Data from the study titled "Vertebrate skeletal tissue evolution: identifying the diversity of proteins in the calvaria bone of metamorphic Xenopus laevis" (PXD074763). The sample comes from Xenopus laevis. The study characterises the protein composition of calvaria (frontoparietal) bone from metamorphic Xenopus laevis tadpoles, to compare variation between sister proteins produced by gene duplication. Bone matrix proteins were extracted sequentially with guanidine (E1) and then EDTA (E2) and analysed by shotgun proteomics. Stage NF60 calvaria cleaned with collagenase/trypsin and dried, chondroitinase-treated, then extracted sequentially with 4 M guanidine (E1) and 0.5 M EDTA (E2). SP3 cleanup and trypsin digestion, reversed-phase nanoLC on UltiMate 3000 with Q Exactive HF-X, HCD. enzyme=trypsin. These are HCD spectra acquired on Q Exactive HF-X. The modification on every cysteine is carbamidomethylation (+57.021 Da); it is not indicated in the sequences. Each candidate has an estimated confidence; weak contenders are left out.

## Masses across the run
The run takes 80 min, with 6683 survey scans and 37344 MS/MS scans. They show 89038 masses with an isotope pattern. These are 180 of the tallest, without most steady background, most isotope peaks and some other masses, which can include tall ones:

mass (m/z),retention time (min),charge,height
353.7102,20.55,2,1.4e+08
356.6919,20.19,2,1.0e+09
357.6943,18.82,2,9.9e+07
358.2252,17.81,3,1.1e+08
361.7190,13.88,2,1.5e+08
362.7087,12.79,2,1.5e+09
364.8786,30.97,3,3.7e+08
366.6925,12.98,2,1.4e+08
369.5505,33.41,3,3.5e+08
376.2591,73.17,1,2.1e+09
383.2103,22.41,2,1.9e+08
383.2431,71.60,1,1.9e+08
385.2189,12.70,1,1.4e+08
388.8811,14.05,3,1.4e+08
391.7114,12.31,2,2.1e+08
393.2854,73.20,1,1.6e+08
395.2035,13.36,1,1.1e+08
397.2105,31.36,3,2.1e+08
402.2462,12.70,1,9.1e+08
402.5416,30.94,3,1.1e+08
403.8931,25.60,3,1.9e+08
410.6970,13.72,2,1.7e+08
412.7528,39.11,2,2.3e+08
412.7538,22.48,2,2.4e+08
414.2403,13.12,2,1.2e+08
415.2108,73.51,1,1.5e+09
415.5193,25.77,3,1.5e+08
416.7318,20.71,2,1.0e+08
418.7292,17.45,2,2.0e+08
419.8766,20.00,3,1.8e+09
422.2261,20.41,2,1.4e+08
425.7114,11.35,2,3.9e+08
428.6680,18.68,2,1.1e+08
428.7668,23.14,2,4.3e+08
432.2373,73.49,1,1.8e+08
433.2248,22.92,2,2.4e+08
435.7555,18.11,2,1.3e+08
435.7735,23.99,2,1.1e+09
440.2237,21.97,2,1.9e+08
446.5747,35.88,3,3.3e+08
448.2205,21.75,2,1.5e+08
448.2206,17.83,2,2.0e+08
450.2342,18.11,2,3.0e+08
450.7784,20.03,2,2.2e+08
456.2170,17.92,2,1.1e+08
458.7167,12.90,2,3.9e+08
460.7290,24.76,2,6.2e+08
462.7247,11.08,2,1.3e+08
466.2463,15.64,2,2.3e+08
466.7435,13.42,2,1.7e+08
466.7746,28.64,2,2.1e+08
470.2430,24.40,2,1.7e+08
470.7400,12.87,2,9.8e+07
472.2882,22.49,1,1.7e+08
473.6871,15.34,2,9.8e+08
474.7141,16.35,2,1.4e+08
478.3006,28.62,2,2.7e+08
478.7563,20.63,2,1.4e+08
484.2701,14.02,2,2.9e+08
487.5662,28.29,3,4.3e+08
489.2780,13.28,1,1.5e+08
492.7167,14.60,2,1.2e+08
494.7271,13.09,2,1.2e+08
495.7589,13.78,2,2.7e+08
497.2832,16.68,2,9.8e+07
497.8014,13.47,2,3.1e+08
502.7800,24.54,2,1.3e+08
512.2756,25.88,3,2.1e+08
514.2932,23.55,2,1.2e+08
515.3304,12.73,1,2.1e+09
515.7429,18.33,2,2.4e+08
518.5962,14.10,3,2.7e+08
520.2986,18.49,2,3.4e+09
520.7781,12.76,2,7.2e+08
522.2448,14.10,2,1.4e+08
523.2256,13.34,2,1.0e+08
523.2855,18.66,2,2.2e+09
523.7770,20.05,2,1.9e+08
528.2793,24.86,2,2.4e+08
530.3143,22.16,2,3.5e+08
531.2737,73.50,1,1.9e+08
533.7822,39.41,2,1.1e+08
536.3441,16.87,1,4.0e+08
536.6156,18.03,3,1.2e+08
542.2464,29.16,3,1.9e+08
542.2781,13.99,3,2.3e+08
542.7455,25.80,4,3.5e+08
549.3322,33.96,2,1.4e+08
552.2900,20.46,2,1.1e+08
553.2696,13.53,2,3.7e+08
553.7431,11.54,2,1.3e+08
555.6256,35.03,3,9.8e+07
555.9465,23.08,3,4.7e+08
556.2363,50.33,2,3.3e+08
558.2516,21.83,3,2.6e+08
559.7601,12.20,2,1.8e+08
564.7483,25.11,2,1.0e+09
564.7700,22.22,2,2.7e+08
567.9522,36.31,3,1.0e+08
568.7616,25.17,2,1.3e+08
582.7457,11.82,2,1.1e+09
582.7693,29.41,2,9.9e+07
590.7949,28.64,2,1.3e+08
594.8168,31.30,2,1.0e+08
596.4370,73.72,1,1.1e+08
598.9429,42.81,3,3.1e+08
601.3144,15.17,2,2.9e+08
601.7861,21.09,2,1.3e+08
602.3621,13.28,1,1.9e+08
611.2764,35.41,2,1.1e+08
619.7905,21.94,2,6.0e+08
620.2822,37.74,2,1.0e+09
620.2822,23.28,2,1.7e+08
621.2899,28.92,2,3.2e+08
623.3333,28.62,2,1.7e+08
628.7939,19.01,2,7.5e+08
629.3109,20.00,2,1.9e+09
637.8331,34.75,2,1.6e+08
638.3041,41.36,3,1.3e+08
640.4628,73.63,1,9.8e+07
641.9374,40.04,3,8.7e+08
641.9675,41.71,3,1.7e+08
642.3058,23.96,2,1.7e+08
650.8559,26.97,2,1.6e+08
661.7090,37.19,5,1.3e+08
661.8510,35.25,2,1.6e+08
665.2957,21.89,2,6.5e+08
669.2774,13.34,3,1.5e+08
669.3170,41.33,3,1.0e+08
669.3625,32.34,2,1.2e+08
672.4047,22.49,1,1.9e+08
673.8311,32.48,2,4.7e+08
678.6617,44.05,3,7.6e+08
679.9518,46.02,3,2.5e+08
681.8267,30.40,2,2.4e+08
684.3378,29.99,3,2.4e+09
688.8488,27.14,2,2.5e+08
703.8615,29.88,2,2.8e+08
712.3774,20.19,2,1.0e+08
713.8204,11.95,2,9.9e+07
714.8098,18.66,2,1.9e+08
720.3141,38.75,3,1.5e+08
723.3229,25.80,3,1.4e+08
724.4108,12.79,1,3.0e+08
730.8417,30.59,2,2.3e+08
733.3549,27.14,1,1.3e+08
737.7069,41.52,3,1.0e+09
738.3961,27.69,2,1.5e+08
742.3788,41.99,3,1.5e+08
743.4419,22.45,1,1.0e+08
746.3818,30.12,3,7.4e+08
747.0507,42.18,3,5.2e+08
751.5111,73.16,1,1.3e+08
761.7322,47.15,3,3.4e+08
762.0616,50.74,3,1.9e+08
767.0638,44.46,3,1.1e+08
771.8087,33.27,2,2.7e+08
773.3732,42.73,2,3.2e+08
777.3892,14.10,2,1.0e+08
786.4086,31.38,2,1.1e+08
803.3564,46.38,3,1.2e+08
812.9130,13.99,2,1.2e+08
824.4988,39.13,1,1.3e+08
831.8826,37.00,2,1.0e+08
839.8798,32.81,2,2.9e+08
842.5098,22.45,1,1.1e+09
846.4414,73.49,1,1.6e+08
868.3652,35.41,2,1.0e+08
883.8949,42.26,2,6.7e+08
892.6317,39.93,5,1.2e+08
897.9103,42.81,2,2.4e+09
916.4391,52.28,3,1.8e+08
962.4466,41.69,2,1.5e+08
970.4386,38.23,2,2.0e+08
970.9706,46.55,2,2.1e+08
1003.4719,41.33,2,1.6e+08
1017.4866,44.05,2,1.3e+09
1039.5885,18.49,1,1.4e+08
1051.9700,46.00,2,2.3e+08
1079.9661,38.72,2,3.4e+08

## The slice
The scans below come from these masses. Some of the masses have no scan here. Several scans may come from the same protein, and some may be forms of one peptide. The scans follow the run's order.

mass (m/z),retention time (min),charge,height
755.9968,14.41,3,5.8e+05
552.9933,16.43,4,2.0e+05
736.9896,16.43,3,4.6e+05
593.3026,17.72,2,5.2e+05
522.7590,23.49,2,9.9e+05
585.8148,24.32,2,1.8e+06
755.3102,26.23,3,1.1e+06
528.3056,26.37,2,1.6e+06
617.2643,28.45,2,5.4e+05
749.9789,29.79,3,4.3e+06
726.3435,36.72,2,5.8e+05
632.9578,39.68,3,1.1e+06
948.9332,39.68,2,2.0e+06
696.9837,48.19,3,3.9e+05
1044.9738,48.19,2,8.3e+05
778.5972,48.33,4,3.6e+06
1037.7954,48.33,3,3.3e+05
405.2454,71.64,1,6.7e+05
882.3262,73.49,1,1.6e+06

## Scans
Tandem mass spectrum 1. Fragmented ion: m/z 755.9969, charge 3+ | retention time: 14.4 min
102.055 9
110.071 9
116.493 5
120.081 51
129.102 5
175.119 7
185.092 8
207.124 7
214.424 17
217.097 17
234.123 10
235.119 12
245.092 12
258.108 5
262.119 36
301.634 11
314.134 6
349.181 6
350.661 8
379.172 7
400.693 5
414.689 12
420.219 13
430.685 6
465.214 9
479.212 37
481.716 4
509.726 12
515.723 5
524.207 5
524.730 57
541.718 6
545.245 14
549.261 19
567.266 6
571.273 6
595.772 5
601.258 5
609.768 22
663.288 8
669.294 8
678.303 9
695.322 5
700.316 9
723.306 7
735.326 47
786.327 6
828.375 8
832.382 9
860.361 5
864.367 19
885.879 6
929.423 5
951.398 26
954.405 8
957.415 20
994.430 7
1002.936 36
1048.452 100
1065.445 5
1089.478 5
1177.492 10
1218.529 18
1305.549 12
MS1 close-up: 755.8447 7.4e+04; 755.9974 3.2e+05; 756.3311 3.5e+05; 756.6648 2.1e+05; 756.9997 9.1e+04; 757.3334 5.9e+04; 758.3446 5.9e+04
Proposed peptide: FNPHAQHEGAEPSEGEEASSR (99%)
Peaks accounted for: y1 (175.119) | y3 (349.181) | y4 (420.219) | y5 (549.261) | y6 (678.303) | y7 (735.326) | y8 (864.367) | y9 (951.398) | y10 (1048.452) | y10^2 (524.730) | y11 (1177.492) | y13 (1305.549) | y15^2 (786.327) | y17^2 (885.879) | y18^2 (954.405) | b2 (262.119) | b5 (567.266) | b6 (695.322) | b7 (832.382) | b9^2 (509.726) | b10 (1089.478) | b10^2 (545.245) | b11 (1218.529) | b11^2 (609.768) | y10-H2O^2 (515.723) | b2-NH3 (245.092) | b11-NH3^2 (601.258) | a2 (234.123) | int(PS) (185.092) | int(PH-CO) (207.124) | int(PH) (235.119) | int(EGA) (258.108) | int(EPS) (314.134) | int(PHAQH) (571.273) | int(PHAQHE) (700.316) | imm. E (102.055) | imm. H (110.071) | imm. F (120.081)

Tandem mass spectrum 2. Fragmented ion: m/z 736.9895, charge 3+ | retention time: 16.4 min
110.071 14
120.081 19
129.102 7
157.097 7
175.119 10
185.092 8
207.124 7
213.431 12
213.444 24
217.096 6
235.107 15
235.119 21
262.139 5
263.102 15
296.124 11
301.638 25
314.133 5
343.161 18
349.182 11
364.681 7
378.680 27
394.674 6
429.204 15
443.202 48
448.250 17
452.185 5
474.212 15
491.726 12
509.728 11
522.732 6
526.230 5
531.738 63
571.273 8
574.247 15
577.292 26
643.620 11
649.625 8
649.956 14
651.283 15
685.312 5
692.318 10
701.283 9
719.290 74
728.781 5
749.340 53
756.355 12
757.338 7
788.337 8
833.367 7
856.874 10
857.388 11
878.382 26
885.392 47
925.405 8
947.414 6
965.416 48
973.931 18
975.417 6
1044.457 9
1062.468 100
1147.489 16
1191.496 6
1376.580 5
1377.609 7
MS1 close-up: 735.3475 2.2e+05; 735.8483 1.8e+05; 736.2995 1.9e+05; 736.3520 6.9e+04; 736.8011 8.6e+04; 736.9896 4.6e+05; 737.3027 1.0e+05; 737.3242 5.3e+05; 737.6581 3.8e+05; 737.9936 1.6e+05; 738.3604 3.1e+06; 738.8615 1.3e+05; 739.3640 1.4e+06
Proposed peptide: FDPHAQHGGAEPSEGDEVSSR (99%)
Peaks accounted for: y1 (175.119) | y3 (349.182) | y4 (448.250) | y5 (577.292) | y6 (692.318) | y7 (749.340) | y8 (878.382) | y9 (965.416) | y10 (1062.468) | y10^2 (531.738) | y14 (1376.580) | y17^2 (856.874) | y18^2 (925.405) | y19^2 (973.931) | y19^3 (649.625) | b2 (263.102) | b7 (833.367) | b9 (947.414) | b9^2 (474.212) | b10^2 (509.728) | b11 (1147.489) | b11^2 (574.247) | y10-H2O (1044.457) | y10-H2O^2 (522.732) | y13-H2O^2 (651.283) | a2 (235.107) | int(PS-CO) (157.097) | int(PS) (185.092) | int(PH-CO) (207.124) | int(PH) (235.119) | int(EPS-H2O) (296.124) | int(EPS) (314.133) | int(PHAQH) (571.273) | imm. H (110.071) | imm. F (120.081) | y19^3+i (649.956)

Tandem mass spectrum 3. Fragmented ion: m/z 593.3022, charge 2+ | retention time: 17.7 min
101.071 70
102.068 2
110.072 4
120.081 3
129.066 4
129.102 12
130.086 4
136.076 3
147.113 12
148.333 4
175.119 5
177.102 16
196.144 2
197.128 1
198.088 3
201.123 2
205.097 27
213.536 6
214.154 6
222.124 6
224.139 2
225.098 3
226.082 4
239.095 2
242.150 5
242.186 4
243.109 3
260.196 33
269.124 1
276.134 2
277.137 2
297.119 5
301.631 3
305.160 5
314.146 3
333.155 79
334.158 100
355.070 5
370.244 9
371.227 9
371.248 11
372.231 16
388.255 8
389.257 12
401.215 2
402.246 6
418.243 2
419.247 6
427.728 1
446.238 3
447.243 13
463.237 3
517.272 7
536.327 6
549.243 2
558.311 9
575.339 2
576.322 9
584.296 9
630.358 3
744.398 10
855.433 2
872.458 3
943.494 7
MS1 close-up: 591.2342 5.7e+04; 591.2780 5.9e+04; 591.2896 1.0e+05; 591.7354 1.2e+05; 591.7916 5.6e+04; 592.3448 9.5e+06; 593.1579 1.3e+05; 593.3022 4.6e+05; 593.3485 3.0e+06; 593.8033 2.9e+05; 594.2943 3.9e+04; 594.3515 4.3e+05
Proposed peptide: QNAQNIDLNR (99%)
Peaks accounted for: y1 (175.119) | y3 (402.246) | y4 (517.272) | y5 (630.358) | y6 (744.398) | y7 (872.458) | y8 (943.494) | b2 (243.109) | b3 (314.146) | y7-NH3 (855.433) | y7-H2O^2 (427.728) | b2-H2O (225.098) | b2-NH3 (226.082) | b3-NH3 (297.119) | a1 (101.071) | parent-H2O^2 (584.296)

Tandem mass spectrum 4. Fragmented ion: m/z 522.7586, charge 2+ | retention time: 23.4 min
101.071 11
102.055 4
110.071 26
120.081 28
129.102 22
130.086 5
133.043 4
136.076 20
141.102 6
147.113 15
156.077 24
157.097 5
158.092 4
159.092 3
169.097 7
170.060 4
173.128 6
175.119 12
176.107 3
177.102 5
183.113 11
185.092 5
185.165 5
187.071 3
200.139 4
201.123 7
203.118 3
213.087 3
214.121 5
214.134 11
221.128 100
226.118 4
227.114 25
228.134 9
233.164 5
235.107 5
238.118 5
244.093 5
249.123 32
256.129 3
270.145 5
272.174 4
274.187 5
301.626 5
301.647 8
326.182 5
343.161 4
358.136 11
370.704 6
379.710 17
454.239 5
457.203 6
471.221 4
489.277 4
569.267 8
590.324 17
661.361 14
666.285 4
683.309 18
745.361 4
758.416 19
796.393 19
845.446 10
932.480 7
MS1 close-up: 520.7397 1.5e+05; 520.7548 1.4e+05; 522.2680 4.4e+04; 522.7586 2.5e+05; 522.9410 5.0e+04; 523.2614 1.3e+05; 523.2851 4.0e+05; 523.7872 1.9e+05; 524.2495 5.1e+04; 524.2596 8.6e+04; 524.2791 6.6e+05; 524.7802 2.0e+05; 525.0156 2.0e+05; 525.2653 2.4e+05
Proposed peptide: TFINDQVAH (99%)
Peaks accounted for: y1 (156.077) | y2 (227.114) | y3 (326.182) | y4 (454.239) | y5 (569.267) | y6 (683.309) | y7 (796.393) | b2 (249.123) | y6-NH3 (666.285) | a2 (221.128) | int(IN-CO) (200.139) | int(IN) (228.134) | int(DQ) (244.093) | int(IND) (343.161) | int(NDQ) (358.136) | int(NDQV) (457.203) | int(INDQ) (471.221) | imm. Q (101.071) | imm. H (110.071) | imm. F (120.081)

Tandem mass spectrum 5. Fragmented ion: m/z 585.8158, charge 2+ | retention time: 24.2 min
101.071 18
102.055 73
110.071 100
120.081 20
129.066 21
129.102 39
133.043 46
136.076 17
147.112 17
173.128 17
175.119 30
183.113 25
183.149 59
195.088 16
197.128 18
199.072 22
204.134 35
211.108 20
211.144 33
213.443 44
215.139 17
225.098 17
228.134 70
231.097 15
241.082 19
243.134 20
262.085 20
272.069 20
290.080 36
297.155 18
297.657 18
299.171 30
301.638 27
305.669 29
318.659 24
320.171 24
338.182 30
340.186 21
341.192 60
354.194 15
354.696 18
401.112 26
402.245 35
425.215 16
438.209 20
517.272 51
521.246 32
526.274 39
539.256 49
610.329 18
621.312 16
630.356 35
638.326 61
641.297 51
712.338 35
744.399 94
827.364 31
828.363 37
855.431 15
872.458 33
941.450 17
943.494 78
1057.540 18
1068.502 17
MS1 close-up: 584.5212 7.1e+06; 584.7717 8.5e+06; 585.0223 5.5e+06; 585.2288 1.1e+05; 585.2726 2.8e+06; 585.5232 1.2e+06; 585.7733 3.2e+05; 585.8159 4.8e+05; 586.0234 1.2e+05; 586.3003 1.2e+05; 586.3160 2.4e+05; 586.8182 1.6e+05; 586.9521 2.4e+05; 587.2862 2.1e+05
Proposed peptide: LNAQNIDLNR (99%)
Peaks accounted for: y1 (175.119) | y3 (402.245) | y4 (517.272) | y5 (630.356) | y6 (744.399) | y7 (872.458) | y8 (943.494) | y9 (1057.540) | b2 (228.134) | b3 (299.171) | y7-NH3 (855.431) | b2-NH3 (211.108) | imm. Q (101.071)

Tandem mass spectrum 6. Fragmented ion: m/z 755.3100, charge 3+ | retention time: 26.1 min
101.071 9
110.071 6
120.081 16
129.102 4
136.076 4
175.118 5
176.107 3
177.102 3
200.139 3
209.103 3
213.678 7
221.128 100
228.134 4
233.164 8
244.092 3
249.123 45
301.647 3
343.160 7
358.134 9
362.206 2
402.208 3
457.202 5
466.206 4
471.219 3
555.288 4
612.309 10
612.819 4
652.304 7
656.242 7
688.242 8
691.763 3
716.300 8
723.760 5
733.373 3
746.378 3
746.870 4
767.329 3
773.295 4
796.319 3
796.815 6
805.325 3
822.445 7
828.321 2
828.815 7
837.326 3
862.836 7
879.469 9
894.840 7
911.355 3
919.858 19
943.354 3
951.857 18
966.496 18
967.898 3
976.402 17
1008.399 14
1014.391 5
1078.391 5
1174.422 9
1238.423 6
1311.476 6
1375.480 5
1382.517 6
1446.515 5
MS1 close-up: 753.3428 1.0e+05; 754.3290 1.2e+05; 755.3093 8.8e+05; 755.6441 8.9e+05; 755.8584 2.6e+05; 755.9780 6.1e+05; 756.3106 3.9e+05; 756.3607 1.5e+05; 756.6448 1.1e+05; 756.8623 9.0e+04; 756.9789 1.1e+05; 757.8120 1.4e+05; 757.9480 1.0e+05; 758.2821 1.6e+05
Against scan 4, this peptide measures about 1219.41 Da heavier. Recurring here: scan 4's b2. Shifted by that mass: that scan's y1 to 1375.480 (y11 here), y2 to 1446.515 (y12 here).
Proposed peptide: TFINDQVAHCCSDSYSGM(+15.99)R (99%)
Peaks accounted for: y1 (175.118) | y4 (466.206) | y6 (716.300) | y9 (1078.391) | y10 (1238.423) | y11 (1375.480) | y11^2 (688.242) | y12 (1446.515) | y12^2 (723.760) | y13^2 (773.295) | y14^2 (837.326) | y15^2 (894.840) | y16^2 (951.857) | y17^2 (1008.399) | b2 (249.123) | b3 (362.206) | y4-CH4SO (402.208) | y6-CH4SO (652.304) | y7-CH4SO (767.329) | y9-CH4SO (1014.391) | y10-CH4SO (1174.422) | y11-CH4SO (1311.476) | y11-CH4SO^2 (656.242) | y12-CH4SO (1382.517) | y12-CH4SO^2 (691.763) | y14-CH4SO^2 (805.325) | y14-H2O^2 (828.321) | y14-NH3^2 (828.815) | y15-CH4SO^2 (862.836) | y16-CH4SO^2 (919.858) | y16-NH3^2 (943.354) | y17-CH4SO^2 (976.402) | a2 (221.128) | int(IN-CO) (200.139) | int(AH) (209.103) | int(IN) (228.134) | int(DQ) (244.092) | int(IND) (343.160) | int(NDQ) (358.134) | int(NDQV) (457.202) | int(INDQ) (471.219) | imm. Q (101.071) | imm. H (110.071) | imm. F (120.081) | imm. Y (136.076)

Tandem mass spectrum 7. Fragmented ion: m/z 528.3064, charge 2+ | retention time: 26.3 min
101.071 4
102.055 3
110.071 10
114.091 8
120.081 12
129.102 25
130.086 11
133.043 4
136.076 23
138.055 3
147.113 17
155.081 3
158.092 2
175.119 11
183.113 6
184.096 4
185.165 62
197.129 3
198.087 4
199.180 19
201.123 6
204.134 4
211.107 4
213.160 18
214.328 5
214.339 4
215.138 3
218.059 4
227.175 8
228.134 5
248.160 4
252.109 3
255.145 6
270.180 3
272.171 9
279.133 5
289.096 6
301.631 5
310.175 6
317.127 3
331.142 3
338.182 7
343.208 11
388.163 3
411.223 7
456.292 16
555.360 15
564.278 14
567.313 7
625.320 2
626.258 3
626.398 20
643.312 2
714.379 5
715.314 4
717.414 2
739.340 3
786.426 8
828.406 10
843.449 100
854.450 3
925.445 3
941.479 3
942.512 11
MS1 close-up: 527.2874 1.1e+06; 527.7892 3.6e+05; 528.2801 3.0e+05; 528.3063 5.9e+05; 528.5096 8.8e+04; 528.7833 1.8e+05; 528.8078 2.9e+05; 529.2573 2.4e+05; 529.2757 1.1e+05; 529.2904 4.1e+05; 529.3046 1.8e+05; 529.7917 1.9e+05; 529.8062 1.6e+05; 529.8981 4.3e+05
Proposed peptide: IVGCAVLAPR (99%)
Peaks accounted for: y1 (175.119) | y2 (272.171) | y3 (343.208) | y4 (456.292) | y5 (555.360) | y6 (626.398) | y7 (786.426) | y8 (843.449) | y9 (942.512) | b2 (213.160) | b3 (270.180) | y1-NH3 (158.092) | y2-NH3 (255.145) | a2 (185.165) | int(GC) (218.059) | int(GCA) (289.096) | int(VGC) (317.127) | int(CAV) (331.142) | int(VGCA) (388.163) | imm. C(cam) (133.043)

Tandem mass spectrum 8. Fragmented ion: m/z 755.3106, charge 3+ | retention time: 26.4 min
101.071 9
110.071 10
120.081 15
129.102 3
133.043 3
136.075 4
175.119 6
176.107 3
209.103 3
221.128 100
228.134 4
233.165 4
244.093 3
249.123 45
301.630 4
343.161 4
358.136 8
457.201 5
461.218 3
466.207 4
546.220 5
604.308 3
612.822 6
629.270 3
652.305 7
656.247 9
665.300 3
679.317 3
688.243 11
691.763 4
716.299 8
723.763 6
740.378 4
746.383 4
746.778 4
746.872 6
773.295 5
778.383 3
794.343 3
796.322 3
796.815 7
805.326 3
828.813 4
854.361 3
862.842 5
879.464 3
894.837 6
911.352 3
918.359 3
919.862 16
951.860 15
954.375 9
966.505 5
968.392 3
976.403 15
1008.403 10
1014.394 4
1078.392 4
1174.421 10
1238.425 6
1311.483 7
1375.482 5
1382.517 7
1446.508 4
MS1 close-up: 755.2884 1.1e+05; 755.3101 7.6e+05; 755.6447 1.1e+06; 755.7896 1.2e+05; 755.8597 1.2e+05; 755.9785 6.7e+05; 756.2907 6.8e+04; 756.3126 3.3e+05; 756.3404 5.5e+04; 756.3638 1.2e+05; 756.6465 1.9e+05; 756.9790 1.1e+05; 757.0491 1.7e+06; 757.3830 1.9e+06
Same precursor as scan 6 and at about the same time. Recurring here: scan 6's y11, y11^2, y12, y12^2, y13^2, y15^2, y16^2 and y17^2.
Proposed peptide: TFINDQVAHCCSDSYSGM(+15.99)R (99%)
Peaks accounted for: y1 (175.119) | y4 (466.207) | y5 (629.270) | y6 (716.299) | y8 (918.359) | y9 (1078.392) | y10 (1238.425) | y11 (1375.482) | y11^2 (688.243) | y12 (1446.508) | y12^2 (723.763) | y13^2 (773.295) | y15^2 (894.837) | y16^2 (951.860) | y17^2 (1008.403) | b2 (249.123) | y6-CH4SO (652.305) | y8-CH4SO (854.361) | y9-CH4SO (1014.394) | y10-CH4SO (1174.421) | y11-CH4SO (1311.483) | y11-CH4SO^2 (656.247) | y12-CH4SO (1382.517) | y12-CH4SO^2 (691.763) | y14-NH3^2 (828.813) | y15-CH4SO^2 (862.842) | y16-CH4SO^2 (919.862) | y17-CH4SO^2 (976.403) | a2 (221.128) | int(AH) (209.103) | int(IN) (228.134) | int(DQ) (244.093) | int(IND) (343.161) | int(NDQ) (358.136) | int(NDQV) (457.201) | imm. Q (101.071) | imm. H (110.071) | imm. F (120.081) | imm. C(cam) (133.043) | imm. Y (136.075)

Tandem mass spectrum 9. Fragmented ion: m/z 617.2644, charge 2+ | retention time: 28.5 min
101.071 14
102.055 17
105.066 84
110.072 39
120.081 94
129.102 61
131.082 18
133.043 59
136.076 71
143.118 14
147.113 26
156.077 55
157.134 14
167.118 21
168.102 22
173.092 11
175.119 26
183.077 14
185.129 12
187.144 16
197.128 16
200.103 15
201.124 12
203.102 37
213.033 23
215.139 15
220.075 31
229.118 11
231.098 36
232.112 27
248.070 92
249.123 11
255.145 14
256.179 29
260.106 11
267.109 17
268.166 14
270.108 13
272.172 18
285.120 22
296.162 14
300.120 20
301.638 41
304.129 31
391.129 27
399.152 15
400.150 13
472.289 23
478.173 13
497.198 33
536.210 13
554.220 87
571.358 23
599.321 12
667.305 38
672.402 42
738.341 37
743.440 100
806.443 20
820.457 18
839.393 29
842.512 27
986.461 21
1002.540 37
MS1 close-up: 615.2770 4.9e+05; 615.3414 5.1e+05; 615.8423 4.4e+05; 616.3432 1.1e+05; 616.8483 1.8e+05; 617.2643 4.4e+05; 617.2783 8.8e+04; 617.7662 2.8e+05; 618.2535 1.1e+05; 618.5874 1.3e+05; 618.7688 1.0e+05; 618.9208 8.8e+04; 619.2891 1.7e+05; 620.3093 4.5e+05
Proposed peptide: SCFTALGPDEH (99%)
Peaks accounted for: y1 (156.077) | y2 (285.120) | y3 (400.150) | y4 (497.198) | y5 (554.220) | y6 (667.305) | y7 (738.341) | y8 (839.393) | y9 (986.461) | b2 (248.070) | y2-H2O (267.109) | y5-H2O (536.210) | b4-H2O (478.173) | a2 (220.075) | int(LGP) (268.166) | int(GPD) (270.108) | int(GPDE) (399.152) | imm. E (102.055) | imm. H (110.072) | imm. F (120.081) | imm. C(cam) (133.043)

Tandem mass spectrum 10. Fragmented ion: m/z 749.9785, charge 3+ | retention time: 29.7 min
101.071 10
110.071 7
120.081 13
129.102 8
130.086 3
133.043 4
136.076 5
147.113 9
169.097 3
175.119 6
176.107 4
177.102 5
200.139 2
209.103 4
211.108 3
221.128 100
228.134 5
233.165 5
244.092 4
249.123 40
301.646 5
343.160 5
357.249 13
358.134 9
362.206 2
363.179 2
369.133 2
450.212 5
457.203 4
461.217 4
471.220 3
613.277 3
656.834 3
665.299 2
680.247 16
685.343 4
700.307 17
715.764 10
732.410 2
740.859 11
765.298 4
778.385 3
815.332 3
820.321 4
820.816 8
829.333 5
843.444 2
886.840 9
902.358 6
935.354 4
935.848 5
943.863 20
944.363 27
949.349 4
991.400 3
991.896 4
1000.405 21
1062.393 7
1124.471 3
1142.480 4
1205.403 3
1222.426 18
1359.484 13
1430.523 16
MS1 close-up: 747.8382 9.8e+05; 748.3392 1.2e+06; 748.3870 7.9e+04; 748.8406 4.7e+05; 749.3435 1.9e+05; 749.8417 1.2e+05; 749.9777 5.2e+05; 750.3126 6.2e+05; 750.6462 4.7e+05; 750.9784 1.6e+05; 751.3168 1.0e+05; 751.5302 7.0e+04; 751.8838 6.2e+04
Against scan 6, the neutral mass is about 15.99 Da lighter. Recurring here: that scan's b2, b3 and y1. Moved by the same mass: scan 6's y4 to 450.212, y6 to 700.307, y9 to 1062.393, y10 to 1222.426, y11 to 1359.484.
Proposed peptide: TFINDQVAHCCSDSYSGMR (99%)
Peaks accounted for: y1 (175.119) | y3 (363.179) | y4 (450.212) | y5 (613.277) | y6 (700.307) | y7 (815.332) | y8 (902.358) | y9 (1062.393) | y10 (1222.426) | y11 (1359.484) | y11^2 (680.247) | y12 (1430.523) | y12^2 (715.764) | y13^2 (765.298) | y14^2 (829.333) | y15^2 (886.840) | y16^2 (943.863) | y17^2 (1000.405) | b2 (249.123) | b3 (362.206) | y10-NH3 (1205.403) | y14-H2O^2 (820.321) | y14-NH3^2 (820.816) | y16-NH3^2 (935.354) | y17-H2O^2 (991.400) | y17-NH3^2 (991.896) | a2 (221.128) | int(IN-CO) (200.139) | int(AH) (209.103) | int(IN) (228.134) | int(DQ) (244.092) | int(IND) (343.160) | int(NDQ) (358.134) | int(AHC) (369.133) | int(NDQV) (457.203) | int(INDQ) (471.220) | imm. Q (101.071) | imm. H (110.071) | imm. F (120.081) | imm. C(cam) (133.043) | imm. Y (136.076) | y16-NH3^2+i (935.848) | y16^2+i (944.363)

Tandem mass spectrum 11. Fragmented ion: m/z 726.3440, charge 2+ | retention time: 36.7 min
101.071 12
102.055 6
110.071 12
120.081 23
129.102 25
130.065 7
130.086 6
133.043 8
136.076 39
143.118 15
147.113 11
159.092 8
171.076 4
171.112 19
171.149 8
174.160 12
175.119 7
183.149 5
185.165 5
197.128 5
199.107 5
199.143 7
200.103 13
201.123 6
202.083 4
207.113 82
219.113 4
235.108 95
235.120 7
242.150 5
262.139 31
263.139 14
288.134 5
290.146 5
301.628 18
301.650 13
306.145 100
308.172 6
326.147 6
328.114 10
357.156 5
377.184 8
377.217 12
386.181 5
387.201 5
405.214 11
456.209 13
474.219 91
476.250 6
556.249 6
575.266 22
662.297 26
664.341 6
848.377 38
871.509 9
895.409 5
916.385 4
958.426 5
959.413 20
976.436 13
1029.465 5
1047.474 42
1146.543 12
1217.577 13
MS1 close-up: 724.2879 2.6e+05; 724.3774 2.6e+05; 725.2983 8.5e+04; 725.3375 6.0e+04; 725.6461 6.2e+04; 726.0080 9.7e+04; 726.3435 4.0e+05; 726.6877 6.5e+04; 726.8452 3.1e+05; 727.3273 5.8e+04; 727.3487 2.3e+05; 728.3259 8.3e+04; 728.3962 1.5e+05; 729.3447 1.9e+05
Proposed peptide: SFAVAQWSTPDDK (75%); alternatively other (25%)
Peaks accounted for: y1 (147.113) | y2 (262.139) | y4 (474.219) | y5 (575.266) | y6 (662.297) | y7 (848.377) | y8 (976.436) | y9 (1047.474) | y10 (1146.543) | y11 (1217.577) | b2 (235.108) | b3 (306.145) | b4 (405.214) | b5 (476.250) | y1-H2O (129.102) | y1-NH3 (130.086) | y4-H2O (456.209) | y8-H2O (958.426) | y8-NH3 (959.413) | y9-H2O (1029.465) | b3-H2O (288.134) | b4-H2O (387.201) | a2 (207.113) | a4 (377.217) | int(AV-CO) (143.118) | int(AV) (171.112) | int(TP) (199.107) | int(AQ) (200.103) | int(FA) (219.113) | int(AVA) (242.150) | int(PDD) (328.114) | int(AQW) (386.181) | imm. Q (101.071) | imm. F (120.081) | imm. W (159.092)

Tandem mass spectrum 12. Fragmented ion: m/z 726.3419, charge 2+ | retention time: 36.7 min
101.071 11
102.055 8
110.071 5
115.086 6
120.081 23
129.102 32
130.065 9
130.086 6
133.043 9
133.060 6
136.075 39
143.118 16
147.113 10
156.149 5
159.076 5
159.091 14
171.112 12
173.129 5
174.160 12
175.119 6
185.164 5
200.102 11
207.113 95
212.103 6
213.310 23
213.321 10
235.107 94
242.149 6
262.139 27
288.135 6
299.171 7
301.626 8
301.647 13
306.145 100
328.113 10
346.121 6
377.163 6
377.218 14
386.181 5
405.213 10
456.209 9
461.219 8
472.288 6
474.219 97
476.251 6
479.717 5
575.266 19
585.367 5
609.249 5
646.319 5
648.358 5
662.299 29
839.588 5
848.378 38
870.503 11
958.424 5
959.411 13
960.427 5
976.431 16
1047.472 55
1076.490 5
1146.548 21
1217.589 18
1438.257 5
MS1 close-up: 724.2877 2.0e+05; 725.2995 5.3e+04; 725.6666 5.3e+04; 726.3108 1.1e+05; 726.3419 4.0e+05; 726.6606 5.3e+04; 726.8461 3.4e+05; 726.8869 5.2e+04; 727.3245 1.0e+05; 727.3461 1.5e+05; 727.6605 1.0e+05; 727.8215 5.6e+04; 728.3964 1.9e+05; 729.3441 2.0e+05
Proposed peptide: SFAVAQWSTPDDK (75%); alternatively other (25%)
Peaks accounted for: y1 (147.113) | y2 (262.139) | y3 (377.163) | y4 (474.219) | y5 (575.266) | y6 (662.299) | y7 (848.378) | y8 (976.431) | y9 (1047.472) | y10 (1146.548) | y11 (1217.589) | b2 (235.107) | b3 (306.145) | b4 (405.213) | b5 (476.251) | y1-H2O (129.102) | y1-NH3 (130.086) | y4-H2O (456.209) | y8-H2O (958.424) | y8-NH3 (959.411) | y8-H2O^2 (479.717) | b3-H2O (288.135) | a2 (207.113) | a4 (377.218) | int(AV-CO) (143.118) | int(AV) (171.112) | int(AQ) (200.102) | int(AVA) (242.149) | int(VAQ) (299.171) | int(PDD) (328.113) | int(AQW) (386.181) | imm. Q (101.071) | imm. F (120.081) | imm. W (159.091)

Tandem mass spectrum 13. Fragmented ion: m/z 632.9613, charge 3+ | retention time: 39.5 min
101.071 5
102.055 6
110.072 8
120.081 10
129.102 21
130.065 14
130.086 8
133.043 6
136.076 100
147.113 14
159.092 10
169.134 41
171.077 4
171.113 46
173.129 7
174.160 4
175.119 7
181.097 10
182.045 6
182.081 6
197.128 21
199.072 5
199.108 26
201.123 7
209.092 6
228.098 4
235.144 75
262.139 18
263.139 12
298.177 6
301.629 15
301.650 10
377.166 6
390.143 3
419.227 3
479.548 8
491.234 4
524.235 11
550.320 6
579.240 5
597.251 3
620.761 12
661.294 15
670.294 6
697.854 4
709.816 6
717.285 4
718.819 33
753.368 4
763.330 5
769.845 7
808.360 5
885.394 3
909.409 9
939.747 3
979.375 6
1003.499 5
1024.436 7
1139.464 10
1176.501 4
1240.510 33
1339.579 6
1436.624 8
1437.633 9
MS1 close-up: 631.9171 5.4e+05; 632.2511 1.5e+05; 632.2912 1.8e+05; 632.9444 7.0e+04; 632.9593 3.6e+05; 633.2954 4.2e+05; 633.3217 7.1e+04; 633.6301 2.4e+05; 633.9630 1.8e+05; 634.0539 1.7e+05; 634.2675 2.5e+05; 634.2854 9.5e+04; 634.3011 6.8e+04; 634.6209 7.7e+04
Proposed peptide: YVPTPVTDDTFHFDDK (99%)
Peaks accounted for: y1 (147.113) | y2 (262.139) | y3 (377.166) | y4 (524.235) | y5 (661.294) | y6 (808.360) | y7 (909.409) | y8 (1024.436) | y9 (1139.464) | y10 (1240.510) | y10^2 (620.761) | y11 (1339.579) | y11^2 (670.294) | y12 (1436.624) | y12^2 (718.819) | b2 (263.139) | y1-H2O (129.102) | y1-NH3 (130.086) | y12-H2O^2 (709.816) | a2 (235.144) | int(VP-CO) (169.134) | int(PT-CO) (171.113) | int(VT-CO) (173.129) | int(PT-H2O) (181.097) | int(VP) (197.128) | int(PT) (199.108) | int(VT) (201.123) | int(VPT) (298.177) | imm. H (110.072) | imm. F (120.081) | imm. Y (136.076) | y12+i (1437.633)

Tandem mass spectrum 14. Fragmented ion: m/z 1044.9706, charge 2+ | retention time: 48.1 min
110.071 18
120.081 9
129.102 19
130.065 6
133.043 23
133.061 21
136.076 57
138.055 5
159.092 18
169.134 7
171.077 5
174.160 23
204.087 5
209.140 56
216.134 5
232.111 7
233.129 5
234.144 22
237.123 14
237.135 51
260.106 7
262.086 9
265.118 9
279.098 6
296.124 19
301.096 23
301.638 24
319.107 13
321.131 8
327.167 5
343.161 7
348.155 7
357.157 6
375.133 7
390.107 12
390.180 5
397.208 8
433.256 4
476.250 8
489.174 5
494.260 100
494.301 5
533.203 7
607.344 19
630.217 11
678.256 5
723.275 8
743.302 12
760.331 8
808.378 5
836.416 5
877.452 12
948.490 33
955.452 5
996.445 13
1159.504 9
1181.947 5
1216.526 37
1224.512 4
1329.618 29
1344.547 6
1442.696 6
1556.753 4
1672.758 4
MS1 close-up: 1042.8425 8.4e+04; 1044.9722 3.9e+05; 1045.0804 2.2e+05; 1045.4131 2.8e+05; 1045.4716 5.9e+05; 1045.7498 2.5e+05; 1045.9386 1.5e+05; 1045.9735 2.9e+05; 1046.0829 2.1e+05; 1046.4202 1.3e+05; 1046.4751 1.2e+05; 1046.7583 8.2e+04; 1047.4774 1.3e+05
Proposed peptide: GTCVDNILGYCNDLPYSK (99%)
Peaks accounted for: y2 (234.144) | y3 (397.208) | y4 (494.260) | y5 (607.344) | y7 (836.416) | y8 (996.445) | y9 (1159.504) | y10 (1216.526) | y11 (1329.618) | y12 (1442.696) | y13 (1556.753) | b3 (319.107) | b5 (533.203) | b7 (760.331) | y1-H2O (129.102) | y2-H2O (216.134) | y4-H2O (476.250) | b3-H2O (301.096) | b6-NH3 (630.217) | b7-NH3 (743.302) | int(CV-CO) (232.111) | int(CV) (260.106) | int(TC) (262.086) | int(DNI) (343.161) | int(PYS) (348.155) | int(CVD) (375.133) | int(CND) (390.107) | int(CVDN) (489.174) | imm. C(cam) (133.043) | imm. Y (136.076)

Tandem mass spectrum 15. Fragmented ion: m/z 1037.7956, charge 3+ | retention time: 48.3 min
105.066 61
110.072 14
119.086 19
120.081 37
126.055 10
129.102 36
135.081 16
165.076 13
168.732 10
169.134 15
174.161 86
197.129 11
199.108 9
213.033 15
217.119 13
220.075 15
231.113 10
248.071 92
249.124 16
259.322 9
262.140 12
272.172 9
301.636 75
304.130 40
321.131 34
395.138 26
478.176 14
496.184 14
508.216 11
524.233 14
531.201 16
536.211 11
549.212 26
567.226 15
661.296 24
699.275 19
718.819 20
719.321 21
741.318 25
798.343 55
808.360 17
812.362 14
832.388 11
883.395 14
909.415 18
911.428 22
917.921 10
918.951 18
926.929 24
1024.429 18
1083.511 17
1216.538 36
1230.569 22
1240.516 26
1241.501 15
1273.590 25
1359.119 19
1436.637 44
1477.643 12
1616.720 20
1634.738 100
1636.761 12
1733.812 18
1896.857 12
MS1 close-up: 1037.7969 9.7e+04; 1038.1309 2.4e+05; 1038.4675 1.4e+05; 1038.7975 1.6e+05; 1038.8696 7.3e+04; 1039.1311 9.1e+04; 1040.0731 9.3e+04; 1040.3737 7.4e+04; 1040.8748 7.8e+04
Relative to scan 13, the neutral mass is about 1214.50 Da heavier. The peaks in common include that scan's y4, y5, y6, y7, y8, y10, y12 and y12^2. Moved by the same mass: scan 13's b2 to 1477.643 (b13 here).
Proposed peptide: SCFTALGPDEHYVPTPVTDDTFHFDDK (99%)
Peaks accounted for: y2 (262.140) | y4 (524.233) | y5 (661.296) | y6 (808.360) | y7 (909.415) | y8 (1024.429) | y10 (1240.516) | y12 (1436.637) | y12^2 (718.819) | y14 (1634.738) | y15 (1733.812) | y16 (1896.857) | y21^2 (1216.538) | y24^2 (1359.119) | b2 (248.071) | b3 (395.138) | b4 (496.184) | b5 (567.226) | b13 (1477.643) | y1-H2O (129.102) | y14-H2O (1616.720) | b4-H2O (478.176) | b5-H2O (549.212) | b7-H2O (719.321) | a2 (220.075) | int(VP-CO) (169.134) | int(VP) (197.129) | int(PT) (199.108) | int(FT-H2O) (231.113) | int(FT) (249.124) | int(PDEHYV) (741.318) | imm. H (110.072) | imm. F (120.081)

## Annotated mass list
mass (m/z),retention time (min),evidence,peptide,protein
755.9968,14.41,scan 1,FNPHAQHEGAEPSEGEEASSR,cpz.S
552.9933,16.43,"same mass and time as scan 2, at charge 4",FDPHAQHGGAEPSEGDEVSSR,a variant or close relative of cpz.S
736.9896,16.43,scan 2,FDPHAQHGGAEPSEGDEVSSR,a variant or close relative of cpz.S
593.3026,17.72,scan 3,QNAQNIDLNR,a variant or close relative of cpz.S
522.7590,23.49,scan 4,TFINDQVAH,alb.L
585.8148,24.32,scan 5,LNAQNIDLNR,cpz.S
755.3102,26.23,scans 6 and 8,TFINDQVAHCCSDSYSGM(+15.99)R,alb.L
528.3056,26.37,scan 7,IVGCAVLAPR,cpz.S
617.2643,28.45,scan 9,SCFTALGPDEH,alb.L
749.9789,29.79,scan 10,TFINDQVAHCCSDSYSGMR,alb.L
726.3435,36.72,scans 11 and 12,SFAVAQWSTPDDK (uncertain),-
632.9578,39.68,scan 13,YVPTPVTDDTFHFDDK,alb.L
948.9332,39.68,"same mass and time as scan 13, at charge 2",YVPTPVTDDTFHFDDK,alb.L
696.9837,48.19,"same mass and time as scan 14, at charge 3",GTCVDNILGYCNDLPYSK,cpz.S
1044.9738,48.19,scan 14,GTCVDNILGYCNDLPYSK,cpz.S
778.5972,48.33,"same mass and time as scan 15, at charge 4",SCFTALGPDEHYVPTPVTDDTFHFDDK,alb.L
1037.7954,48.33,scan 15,SCFTALGPDEHYVPTPVTDDTFHFDDK,alb.L
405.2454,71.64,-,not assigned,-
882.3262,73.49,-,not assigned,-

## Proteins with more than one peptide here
- Scans 1, 2, 3, 5, 7 and 14: 6 peptides of Carboxypeptidase Z (cpz.S, A0A1L8HKR1) or of its close relatives.
- Scans 4, 6, 8, 9, 10, 13 and 15: 5 peptides of Uncharacterized LOC100189571 precursor (alb.L, A3KMU4). These scans cover residues 491-536 of its 608 residues.